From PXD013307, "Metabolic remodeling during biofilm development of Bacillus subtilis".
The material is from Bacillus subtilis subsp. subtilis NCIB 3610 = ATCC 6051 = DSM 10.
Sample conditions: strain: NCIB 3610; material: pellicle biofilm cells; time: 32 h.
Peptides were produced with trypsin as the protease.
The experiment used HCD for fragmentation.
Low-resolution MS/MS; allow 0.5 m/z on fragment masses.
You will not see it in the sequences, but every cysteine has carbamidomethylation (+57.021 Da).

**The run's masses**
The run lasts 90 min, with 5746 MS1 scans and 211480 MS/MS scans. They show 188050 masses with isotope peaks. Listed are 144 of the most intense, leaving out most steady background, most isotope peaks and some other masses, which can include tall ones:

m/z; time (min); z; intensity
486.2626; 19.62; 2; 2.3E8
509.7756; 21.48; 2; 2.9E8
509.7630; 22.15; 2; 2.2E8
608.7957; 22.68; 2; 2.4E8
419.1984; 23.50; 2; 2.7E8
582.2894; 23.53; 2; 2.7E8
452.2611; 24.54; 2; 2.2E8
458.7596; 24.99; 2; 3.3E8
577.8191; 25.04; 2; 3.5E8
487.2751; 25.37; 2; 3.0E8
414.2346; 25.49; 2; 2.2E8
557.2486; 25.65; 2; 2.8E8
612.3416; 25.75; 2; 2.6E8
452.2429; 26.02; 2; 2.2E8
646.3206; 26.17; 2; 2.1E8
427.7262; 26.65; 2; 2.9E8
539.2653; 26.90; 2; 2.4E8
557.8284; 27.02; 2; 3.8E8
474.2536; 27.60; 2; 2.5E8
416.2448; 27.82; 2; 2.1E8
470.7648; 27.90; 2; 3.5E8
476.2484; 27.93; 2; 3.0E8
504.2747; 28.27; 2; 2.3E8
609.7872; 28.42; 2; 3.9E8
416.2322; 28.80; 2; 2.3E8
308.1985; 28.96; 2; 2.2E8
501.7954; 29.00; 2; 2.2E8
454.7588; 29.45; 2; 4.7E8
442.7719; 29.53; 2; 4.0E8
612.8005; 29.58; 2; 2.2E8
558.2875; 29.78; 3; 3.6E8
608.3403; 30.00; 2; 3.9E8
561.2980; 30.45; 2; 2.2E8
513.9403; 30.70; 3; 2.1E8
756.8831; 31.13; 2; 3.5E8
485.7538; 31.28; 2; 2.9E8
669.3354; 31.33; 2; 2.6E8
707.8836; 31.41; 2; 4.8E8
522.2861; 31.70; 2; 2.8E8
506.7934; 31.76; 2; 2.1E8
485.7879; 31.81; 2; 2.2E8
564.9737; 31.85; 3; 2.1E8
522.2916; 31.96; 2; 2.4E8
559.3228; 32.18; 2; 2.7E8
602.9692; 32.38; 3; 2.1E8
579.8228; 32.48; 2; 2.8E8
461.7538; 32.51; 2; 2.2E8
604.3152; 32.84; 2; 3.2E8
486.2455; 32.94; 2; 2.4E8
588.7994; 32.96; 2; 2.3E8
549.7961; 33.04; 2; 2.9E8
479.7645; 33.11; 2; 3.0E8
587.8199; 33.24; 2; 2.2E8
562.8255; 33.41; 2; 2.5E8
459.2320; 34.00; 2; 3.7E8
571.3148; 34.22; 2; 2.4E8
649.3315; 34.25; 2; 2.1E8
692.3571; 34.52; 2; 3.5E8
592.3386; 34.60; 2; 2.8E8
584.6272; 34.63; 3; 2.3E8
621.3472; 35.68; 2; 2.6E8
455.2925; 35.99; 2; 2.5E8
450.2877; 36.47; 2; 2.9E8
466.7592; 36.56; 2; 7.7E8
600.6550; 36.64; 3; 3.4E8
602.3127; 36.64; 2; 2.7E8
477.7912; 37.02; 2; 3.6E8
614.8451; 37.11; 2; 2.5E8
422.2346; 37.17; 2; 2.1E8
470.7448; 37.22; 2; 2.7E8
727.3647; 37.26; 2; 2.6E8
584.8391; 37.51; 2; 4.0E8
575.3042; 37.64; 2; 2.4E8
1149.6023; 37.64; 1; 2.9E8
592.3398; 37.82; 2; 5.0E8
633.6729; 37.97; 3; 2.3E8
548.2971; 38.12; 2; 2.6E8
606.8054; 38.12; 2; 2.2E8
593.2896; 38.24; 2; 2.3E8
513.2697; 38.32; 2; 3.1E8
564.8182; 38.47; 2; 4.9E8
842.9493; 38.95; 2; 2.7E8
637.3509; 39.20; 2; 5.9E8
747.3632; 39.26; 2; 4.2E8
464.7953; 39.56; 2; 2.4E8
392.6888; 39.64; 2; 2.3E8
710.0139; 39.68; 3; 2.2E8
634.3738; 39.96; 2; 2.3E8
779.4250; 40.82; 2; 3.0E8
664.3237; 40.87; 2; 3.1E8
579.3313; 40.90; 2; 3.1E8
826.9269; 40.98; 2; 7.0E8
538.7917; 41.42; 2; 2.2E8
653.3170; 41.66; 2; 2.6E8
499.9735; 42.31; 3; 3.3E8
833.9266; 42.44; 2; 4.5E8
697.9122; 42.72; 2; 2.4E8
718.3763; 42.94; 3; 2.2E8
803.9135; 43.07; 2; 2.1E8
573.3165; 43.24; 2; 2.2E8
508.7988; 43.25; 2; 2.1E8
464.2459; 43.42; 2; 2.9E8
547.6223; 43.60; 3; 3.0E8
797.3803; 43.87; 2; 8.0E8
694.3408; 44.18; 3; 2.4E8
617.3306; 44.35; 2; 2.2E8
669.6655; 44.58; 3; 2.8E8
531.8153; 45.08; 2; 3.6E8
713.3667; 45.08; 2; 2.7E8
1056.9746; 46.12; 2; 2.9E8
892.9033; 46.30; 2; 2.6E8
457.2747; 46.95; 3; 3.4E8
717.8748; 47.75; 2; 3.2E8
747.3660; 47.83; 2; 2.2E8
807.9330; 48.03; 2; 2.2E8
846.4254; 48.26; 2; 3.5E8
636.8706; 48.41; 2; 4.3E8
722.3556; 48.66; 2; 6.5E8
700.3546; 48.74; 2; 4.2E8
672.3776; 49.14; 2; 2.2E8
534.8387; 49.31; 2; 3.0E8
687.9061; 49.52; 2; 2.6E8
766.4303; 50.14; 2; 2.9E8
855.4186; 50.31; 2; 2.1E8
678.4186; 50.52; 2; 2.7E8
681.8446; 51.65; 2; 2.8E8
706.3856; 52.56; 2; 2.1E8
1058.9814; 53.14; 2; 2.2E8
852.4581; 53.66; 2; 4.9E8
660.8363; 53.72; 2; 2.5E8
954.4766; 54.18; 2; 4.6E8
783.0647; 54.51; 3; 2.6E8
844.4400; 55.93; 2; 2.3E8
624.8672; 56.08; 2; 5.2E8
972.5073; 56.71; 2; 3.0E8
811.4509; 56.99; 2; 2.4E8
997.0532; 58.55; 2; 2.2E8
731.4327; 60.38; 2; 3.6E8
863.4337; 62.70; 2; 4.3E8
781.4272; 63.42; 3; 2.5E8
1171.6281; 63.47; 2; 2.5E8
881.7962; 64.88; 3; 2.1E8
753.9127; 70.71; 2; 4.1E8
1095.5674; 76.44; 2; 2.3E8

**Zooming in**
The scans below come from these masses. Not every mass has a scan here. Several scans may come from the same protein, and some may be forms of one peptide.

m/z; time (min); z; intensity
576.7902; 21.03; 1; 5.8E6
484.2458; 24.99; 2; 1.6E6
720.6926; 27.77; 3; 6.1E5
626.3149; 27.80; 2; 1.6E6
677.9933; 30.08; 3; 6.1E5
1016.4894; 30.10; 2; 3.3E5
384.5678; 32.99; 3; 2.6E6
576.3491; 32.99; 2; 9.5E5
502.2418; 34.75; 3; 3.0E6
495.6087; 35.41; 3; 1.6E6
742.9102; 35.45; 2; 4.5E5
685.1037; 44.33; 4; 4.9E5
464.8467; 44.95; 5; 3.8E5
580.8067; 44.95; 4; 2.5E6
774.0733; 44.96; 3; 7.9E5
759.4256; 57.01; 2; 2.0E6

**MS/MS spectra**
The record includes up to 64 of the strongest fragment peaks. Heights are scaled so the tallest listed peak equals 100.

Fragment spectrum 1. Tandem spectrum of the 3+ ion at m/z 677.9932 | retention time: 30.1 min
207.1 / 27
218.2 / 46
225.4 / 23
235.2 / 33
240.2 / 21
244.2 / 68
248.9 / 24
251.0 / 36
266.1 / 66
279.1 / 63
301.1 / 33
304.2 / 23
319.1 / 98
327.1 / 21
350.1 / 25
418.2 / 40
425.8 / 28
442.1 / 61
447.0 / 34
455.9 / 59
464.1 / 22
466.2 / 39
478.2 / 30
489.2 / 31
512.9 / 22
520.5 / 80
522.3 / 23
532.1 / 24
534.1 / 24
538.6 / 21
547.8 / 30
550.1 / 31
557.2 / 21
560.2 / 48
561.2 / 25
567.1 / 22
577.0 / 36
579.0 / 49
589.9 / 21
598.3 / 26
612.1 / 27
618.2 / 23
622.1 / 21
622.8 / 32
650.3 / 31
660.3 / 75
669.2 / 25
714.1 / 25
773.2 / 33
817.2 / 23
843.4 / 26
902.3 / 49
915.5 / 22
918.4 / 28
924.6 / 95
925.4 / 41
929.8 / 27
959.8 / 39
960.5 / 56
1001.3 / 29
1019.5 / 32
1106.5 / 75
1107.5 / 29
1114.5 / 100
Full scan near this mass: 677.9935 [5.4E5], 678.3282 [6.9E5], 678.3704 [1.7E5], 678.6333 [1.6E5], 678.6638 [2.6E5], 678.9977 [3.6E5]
Candidate sequences: {"LAYDYYHSTTEQAAVTAK": "99%"}
From: Ribonuclease Z (rnz, P54548)
Peak identities: y2 (218.2), y3 (319.1), y4 (418.2), y5 (489.2), y6 (560.2), a5 (598.3), y12(2+) (622.8), y8 (817.2), y16-18(2+) (915.5), y9 (918.4), y16(2+) (924.6), y17(2+) (959.8), y10 (1019.5), y11 (1106.5), y11 iso1 (1107.5), b9 (1114.5)

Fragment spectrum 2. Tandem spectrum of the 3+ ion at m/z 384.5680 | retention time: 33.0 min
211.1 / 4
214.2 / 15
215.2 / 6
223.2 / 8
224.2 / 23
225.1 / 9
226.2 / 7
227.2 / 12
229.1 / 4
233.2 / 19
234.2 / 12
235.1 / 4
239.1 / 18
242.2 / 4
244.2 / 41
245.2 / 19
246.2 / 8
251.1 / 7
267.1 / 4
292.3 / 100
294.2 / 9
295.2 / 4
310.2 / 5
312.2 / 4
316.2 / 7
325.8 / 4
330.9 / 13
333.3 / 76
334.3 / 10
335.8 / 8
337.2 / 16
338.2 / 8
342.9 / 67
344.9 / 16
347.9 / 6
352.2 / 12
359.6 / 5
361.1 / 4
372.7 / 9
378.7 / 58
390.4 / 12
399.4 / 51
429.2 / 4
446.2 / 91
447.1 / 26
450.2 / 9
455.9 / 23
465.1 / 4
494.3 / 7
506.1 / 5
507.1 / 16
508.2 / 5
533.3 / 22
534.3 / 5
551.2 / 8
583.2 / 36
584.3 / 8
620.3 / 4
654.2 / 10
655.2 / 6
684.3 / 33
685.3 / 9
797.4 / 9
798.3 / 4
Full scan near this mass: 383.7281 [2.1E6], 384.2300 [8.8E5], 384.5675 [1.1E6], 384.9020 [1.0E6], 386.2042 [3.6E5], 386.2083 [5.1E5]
Candidate sequences: {"QLILTHISAR": "99%"}
From: Ribonuclease Z (rnz, P54548)
Peak identities: a2 (214.2), b2 (242.2), y5(2+) (292.3), y3 (333.3), b3-18 (337.2), y6(2+) (342.9), b6-18(2+) (344.9), precursor-18(3+) (378.7), y7(2+) (399.4), y4-17 (429.2), y4 (446.2), y4 iso1 (447.1), b4-18 (450.2), y8(2+) (455.9), y5 (583.2), y5 iso1 (584.3), y6 (684.3), y6 iso1 (685.3), y7 (797.4), y7 iso1 (798.3)

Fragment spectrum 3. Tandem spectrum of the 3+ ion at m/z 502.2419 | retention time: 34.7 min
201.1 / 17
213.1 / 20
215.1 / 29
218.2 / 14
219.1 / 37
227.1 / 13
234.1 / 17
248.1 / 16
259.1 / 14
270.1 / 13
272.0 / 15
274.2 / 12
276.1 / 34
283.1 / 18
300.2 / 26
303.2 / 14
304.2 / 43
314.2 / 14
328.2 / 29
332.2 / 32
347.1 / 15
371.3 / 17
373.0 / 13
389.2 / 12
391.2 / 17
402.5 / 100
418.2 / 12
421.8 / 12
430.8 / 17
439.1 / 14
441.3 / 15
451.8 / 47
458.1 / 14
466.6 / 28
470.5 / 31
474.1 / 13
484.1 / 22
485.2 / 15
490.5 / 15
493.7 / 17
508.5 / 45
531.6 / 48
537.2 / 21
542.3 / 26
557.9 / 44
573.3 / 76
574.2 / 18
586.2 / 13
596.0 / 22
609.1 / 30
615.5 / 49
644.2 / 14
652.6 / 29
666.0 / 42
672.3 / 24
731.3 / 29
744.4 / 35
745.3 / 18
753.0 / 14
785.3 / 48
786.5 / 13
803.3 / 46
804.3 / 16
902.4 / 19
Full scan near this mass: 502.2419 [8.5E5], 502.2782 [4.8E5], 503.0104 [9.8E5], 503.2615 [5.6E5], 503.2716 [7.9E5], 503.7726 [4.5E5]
Candidate sequences: {"DCDVLVHEATFAK": "99%"}
From: Ribonuclease Z (rnz, P54548)
Peak identities: y2-17 (201.1), y2 (218.2), a2 (248.1), b2 (276.1), y3-18 (347.1), b3 (391.2), y7(2+) (402.5), y8(2+) (451.8), y9(2+) (508.5), y5 (537.2), y10(2+) (557.9), y11(2+) (615.5), b11(2+) (644.2), y7 (803.3), y7 iso1 (804.3), y8 (902.4)

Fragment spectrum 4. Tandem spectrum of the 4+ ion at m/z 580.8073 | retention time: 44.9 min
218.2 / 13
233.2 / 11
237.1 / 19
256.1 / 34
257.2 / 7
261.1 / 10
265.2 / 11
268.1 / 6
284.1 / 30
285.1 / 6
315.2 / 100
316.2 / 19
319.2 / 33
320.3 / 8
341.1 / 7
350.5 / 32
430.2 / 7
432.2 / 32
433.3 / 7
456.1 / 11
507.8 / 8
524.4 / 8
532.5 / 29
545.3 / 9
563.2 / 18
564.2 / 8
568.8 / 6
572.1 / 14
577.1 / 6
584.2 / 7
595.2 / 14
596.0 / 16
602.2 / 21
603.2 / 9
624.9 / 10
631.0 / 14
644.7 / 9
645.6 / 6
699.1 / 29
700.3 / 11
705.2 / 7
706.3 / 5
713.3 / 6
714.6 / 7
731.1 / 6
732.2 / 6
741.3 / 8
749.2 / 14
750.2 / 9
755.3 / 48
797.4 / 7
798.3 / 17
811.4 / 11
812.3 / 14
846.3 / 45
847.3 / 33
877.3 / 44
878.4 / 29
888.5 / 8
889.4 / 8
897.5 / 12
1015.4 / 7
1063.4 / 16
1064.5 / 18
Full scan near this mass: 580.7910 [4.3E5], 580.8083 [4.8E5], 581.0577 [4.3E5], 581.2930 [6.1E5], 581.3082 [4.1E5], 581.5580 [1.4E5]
Candidate sequences: {"IFITHMHGDHVYGLPGLLGSR": "90%"}
From: Ribonuclease Z (rnz, P54548)
Peak identities: a2 (233.2), b2 (261.1), y3 (319.2), y7(2+) (350.5), y4 (432.2), y4 iso1 (433.3), y10-18(2+) (507.8), y5 (545.3), b10(2+) (595.2), y6 (602.2), y6 iso1 (603.2), b11(2+) (644.7), y7 (699.1), b13(2+) (755.3), b14(2+) (811.4), y8 (812.3), b16(2+) (888.5), b20-18(2+) (1064.5)

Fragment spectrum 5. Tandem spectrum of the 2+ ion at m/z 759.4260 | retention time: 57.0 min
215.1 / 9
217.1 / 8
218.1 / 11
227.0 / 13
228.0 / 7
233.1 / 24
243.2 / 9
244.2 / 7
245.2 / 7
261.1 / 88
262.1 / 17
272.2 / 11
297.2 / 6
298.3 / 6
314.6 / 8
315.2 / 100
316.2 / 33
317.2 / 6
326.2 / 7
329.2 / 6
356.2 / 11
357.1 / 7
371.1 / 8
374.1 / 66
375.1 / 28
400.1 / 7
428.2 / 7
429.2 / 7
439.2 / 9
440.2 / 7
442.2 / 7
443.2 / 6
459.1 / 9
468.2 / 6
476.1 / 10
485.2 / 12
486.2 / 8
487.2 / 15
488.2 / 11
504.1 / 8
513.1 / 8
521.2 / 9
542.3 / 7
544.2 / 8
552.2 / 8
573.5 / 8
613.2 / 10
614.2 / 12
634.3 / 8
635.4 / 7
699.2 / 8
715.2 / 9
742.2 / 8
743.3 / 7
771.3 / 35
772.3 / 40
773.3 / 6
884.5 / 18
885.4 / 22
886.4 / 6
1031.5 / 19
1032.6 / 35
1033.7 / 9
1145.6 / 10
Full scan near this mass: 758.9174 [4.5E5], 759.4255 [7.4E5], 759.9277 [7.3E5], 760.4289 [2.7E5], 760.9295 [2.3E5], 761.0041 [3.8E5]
Candidate sequences: {"MELLFLGTGAGIPAK": "99%"}
From: Ribonuclease Z (rnz, P54548)
Peak identities: y2 (218.1), a2 (233.1), b2 (261.1), y3-18 (297.2), y3 (315.2), b3-18 (356.2), b3 (374.1), y4 (428.2), a4 (459.1), y5-17 (468.2), y5 (485.2), b4 (487.2), y7 (613.2), b5 (634.3), y9 (771.3), y10 (884.5), y11 (1031.5)

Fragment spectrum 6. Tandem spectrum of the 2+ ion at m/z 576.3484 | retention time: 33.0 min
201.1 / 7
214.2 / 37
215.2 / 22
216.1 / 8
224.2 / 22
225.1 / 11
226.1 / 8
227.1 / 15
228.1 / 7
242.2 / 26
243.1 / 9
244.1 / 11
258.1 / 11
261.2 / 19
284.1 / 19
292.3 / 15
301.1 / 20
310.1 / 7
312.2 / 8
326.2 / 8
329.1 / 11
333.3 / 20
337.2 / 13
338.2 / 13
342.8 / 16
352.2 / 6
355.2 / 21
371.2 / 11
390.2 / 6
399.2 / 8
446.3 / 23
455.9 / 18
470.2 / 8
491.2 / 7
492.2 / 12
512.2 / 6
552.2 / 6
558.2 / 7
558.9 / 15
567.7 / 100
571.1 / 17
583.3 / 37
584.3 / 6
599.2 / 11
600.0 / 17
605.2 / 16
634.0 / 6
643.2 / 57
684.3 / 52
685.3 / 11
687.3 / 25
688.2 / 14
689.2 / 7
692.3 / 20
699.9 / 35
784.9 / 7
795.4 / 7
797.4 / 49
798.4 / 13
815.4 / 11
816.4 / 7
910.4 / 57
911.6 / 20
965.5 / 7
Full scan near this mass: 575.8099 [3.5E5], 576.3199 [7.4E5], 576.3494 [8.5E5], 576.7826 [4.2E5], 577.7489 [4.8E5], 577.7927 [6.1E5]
Same neutral mass as scan 2, at another charge and at about the same time. Recurring here: that scan's y4, y5, y5(2+), y6, y6(2+), y7, y7(2+) and y8(2+).
Candidate sequences: {"QLILTHISAR": "99%"}
From: Ribonuclease Z (rnz, P54548)
Peak identities: a2 (214.2), b2-18 (224.2), b2 (242.2), y5(2+) (292.3), y3 (333.3), b3-18 (337.2), b3-17 (338.2), y6(2+) (342.8), b3 (355.2), y7-18(2+) (390.2), y7(2+) (399.2), y4 (446.3), y8(2+) (455.9), y9(2+) (512.2), b5-17 (552.2), precursor-18(2+) (567.7), y5 (583.3), y5 iso1 (584.3), y6 (684.3), y6 iso1 (685.3), y7 (797.4), y7 iso1 (798.4), y8 (910.4), y8 iso1 (911.6)

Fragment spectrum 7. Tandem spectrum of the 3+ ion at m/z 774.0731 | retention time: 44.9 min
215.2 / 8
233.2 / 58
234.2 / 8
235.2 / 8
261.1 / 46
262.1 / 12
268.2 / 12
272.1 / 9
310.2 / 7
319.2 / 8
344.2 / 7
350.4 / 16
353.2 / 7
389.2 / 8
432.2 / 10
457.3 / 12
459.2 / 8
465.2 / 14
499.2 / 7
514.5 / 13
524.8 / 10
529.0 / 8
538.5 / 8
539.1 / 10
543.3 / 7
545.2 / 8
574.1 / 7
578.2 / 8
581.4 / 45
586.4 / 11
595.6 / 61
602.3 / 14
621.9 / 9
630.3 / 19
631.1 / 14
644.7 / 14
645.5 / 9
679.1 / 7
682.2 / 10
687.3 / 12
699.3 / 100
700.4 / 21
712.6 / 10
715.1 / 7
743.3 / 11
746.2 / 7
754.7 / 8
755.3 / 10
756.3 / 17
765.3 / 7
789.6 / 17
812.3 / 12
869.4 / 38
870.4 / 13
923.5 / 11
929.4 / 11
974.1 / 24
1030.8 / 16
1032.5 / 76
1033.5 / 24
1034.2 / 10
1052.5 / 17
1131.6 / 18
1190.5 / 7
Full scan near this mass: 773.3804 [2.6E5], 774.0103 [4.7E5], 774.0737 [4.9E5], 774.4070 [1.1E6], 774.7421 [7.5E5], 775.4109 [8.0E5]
Same neutral mass as scan 4, in a different charge state and at about the same time. Shared peaks include that scan's b13(2+), y3, y4, y5, y6, y7, y7(2+) and y8.
Candidate sequences: {"IFITHMHGDHVYGLPGLLGSR": "99%"}
From: Ribonuclease Z (rnz, P54548)
Peak identities: a2 (233.2), b2 (261.1), y2 (262.1), y3 (319.2), y7(2+) (350.4), y4 (432.2), b4-18 (457.3), y5 (545.2), b10-18(2+) (586.4), b10(2+) (595.6), y6 (602.3), b11(2+) (644.7), y19(3+) or b19(3+) (687.3), y7 (699.3), y7 iso1 (700.4), b6 (743.3), b13(2+) (755.3), y15(2+) (789.6), y8 (812.3), y9 (869.4), y9 iso1 (870.4), y17(2+) (923.5), y18(2+) (974.1), y19(2+) (1030.8), y10 (1032.5), y10 iso1 (1033.5), b9 (1052.5), y11 (1131.6)

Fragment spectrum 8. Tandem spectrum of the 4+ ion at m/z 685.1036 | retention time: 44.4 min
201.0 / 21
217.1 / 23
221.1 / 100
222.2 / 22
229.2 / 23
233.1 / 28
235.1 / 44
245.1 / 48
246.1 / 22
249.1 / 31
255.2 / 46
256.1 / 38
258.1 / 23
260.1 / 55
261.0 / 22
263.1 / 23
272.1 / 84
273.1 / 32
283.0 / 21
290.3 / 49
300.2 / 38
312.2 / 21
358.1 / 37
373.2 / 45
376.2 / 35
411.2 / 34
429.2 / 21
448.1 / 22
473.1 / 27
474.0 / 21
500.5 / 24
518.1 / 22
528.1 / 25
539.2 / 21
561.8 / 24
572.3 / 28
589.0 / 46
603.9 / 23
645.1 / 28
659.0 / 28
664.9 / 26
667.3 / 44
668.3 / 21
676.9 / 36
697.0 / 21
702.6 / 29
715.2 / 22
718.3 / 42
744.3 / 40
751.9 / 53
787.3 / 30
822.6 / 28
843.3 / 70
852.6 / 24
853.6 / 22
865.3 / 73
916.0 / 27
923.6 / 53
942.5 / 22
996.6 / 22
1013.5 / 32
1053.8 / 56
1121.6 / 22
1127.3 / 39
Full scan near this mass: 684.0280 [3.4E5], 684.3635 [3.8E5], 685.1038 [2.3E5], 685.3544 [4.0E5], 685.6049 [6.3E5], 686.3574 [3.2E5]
Candidate sequences: {"SVWLFDCGEATQHQILHTTIKPR": "90%"}
From: Ribonuclease Z (rnz, P54548)
Peak identities: y2 (272.1), b3 (373.2), y10(2+) (603.9), y6 (715.2), y13(2+) (787.3), y14(2+) (822.6), y7 (852.6)

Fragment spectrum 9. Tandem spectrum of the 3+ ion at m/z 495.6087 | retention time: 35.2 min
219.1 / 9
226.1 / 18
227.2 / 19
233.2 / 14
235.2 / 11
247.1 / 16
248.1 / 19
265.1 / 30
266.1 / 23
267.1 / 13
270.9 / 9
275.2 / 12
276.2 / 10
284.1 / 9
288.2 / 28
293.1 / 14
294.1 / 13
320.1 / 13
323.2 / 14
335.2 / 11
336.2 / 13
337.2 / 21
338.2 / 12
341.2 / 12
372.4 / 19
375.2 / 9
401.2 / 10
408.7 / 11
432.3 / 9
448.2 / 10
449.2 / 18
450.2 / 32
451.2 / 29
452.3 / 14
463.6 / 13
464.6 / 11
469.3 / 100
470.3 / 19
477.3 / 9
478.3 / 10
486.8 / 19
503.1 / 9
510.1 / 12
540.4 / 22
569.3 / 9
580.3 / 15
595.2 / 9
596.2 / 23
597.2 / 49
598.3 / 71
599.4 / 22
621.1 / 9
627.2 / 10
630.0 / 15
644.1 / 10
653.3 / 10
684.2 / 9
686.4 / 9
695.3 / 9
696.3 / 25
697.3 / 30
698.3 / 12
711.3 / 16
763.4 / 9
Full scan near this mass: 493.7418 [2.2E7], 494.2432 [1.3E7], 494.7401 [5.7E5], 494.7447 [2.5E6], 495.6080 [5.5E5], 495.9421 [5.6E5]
Candidate sequences: {"IINGNDFLEPPKK": "99%"}
From: Ribonuclease Z (rnz, P54548)
Peak identities: b2 (227.2), y2 (275.2), b3-18 (323.2), b3 (341.2), y3 (372.4), y4 (469.3), y4 iso1 (470.3), y5 (598.3), y5 iso1 (599.4), b6 (627.2), y11(2+) (630.0), y12(2+) (686.4), y6 (711.3)

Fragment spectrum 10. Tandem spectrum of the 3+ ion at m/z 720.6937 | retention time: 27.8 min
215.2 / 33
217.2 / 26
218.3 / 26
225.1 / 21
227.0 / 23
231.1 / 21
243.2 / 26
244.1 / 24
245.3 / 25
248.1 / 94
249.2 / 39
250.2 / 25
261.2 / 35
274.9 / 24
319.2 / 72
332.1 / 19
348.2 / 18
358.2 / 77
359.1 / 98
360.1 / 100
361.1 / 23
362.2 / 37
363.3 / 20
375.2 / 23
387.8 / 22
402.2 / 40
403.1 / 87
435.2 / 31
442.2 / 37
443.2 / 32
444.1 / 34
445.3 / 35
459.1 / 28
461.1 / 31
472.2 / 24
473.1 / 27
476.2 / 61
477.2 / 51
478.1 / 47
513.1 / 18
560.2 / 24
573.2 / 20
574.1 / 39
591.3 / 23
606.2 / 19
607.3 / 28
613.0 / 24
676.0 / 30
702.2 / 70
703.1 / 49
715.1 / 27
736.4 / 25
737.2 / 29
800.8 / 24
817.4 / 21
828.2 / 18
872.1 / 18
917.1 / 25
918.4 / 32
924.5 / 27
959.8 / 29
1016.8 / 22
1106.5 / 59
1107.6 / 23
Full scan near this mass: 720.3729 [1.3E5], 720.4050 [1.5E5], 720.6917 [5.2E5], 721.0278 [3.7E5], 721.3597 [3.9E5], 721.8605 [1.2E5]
Relative to scan 1, the neutral mass is about 128.10 Da heavier. Recurring here: that scan's y3, y6, y8, y9, y11, y16(2+) and y17(2+).
Candidate sequences: {"KLAYDYYHSTTEQAAVTAK": "99%"}
From: Ribonuclease Z (rnz, P54548)
Peak identities: b2-17 (225.1), y5(2+) (245.3), y3 (319.2), y5-17 (472.2), b4 (476.2), y6 (560.2), b5-18 (573.2), b5 (591.3), b6-18 (736.4), b6-17 or b12(2+) (737.2), b13(2+) (800.8), y8 (817.4), b15(2+) (872.1), y9 (918.4), y16(2+) (924.5), y17(2+) (959.8), y18(2+) (1016.8), y11 (1106.5), y11 iso1 (1107.6)

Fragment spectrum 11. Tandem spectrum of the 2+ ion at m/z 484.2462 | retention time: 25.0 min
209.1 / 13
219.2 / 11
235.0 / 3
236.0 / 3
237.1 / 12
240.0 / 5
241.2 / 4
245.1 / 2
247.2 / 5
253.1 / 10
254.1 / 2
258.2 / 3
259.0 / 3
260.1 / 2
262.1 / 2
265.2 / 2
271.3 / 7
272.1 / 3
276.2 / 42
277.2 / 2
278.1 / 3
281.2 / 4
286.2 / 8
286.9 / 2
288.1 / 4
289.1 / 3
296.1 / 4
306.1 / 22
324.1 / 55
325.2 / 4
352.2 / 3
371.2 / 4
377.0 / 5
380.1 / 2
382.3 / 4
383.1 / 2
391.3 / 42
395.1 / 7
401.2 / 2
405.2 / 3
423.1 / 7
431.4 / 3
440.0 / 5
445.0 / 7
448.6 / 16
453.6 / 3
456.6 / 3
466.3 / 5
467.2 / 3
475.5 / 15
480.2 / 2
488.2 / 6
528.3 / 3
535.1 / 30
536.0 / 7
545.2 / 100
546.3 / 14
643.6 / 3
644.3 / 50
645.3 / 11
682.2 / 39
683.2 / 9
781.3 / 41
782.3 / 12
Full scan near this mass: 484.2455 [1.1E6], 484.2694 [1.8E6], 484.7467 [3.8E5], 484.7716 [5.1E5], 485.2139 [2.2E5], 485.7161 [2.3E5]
Candidate sequences: {"SVVFSGDTR": "98%"}
From: Ribonuclease Z (rnz, P54548)
Peak identities: y2 (276.2), b3 (286.2), y3 or y7(2+) (391.3), precursor-18(2+) (475.5), y5 (535.1), y5 iso1 (536.0), y6 (682.2), y6 iso1 (683.2), y7 (781.3), y7 iso1 (782.3)

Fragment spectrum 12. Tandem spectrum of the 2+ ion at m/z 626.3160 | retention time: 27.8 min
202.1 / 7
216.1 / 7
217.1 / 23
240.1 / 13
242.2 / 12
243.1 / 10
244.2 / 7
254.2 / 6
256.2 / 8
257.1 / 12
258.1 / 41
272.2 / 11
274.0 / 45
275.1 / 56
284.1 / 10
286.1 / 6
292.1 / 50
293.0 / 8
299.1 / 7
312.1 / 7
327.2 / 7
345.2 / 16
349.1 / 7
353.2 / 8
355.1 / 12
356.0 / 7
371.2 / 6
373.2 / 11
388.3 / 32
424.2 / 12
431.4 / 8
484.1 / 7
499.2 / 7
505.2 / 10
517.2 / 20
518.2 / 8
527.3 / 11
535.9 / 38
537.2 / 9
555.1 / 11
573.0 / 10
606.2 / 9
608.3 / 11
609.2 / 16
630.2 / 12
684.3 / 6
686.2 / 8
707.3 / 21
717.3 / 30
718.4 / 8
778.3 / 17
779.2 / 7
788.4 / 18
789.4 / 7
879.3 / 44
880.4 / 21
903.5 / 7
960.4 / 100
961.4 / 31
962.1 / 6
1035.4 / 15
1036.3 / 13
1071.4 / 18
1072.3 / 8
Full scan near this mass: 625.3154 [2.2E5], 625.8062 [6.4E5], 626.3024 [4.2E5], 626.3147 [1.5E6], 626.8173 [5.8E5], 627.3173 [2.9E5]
Candidate sequences: {"YQGDASLELQK": "99%"}
From: Ribonuclease Z (rnz, P54548)
Peak identities: y2-18 (257.1), y2-17 (258.1), b2-18 (274.0), y2 (275.1), b2 (292.1), b3 (349.1), y3-17 (371.2), y3 (388.3), y4-18 (499.2), y4 (517.2), y10-18(2+) (535.9), y5 (630.2), y6 or b7-18 (717.3), y7 (788.4), y7 iso1 (789.4), y8 (903.5), y9 (960.4), y9 iso1 (961.4)

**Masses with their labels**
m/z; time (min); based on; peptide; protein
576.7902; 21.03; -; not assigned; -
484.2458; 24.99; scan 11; SVVFSGDTR; rnz
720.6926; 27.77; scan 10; KLAYDYYHSTTEQAAVTAK; rnz
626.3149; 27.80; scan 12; YQGDASLELQK; rnz
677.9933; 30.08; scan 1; LAYDYYHSTTEQAAVTAK; rnz
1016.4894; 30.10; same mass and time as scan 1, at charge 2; LAYDYYHSTTEQAAVTAK; rnz
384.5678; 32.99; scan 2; QLILTHISAR; rnz
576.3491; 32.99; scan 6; QLILTHISAR; rnz
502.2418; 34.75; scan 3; DCDVLVHEATFAK; rnz
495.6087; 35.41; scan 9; IINGNDFLEPPKK; rnz
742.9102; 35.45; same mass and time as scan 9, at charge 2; IINGNDFLEPPKK; rnz
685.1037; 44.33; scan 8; SVWLFDCGEATQHQILHTTIKPR; rnz
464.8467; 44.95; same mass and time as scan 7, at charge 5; IFITHMHGDHVYGLPGLLGSR; rnz
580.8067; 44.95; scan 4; IFITHMHGDHVYGLPGLLGSR; rnz
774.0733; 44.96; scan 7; IFITHMHGDHVYGLPGLLGSR; rnz
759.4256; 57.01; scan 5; MELLFLGTGAGIPAK; rnz

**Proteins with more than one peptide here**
- Scans 1, 2, 3, 4, 5, 6, 7, 8, 9, 10, 11 and 12: 10 peptides of Ribonuclease Z (rnz, P54548). These scans cover residues 1-15, 32-54, 59-79, 190-202, 205-213, 224-236, 240-258 and 264-284 of its 307 residues.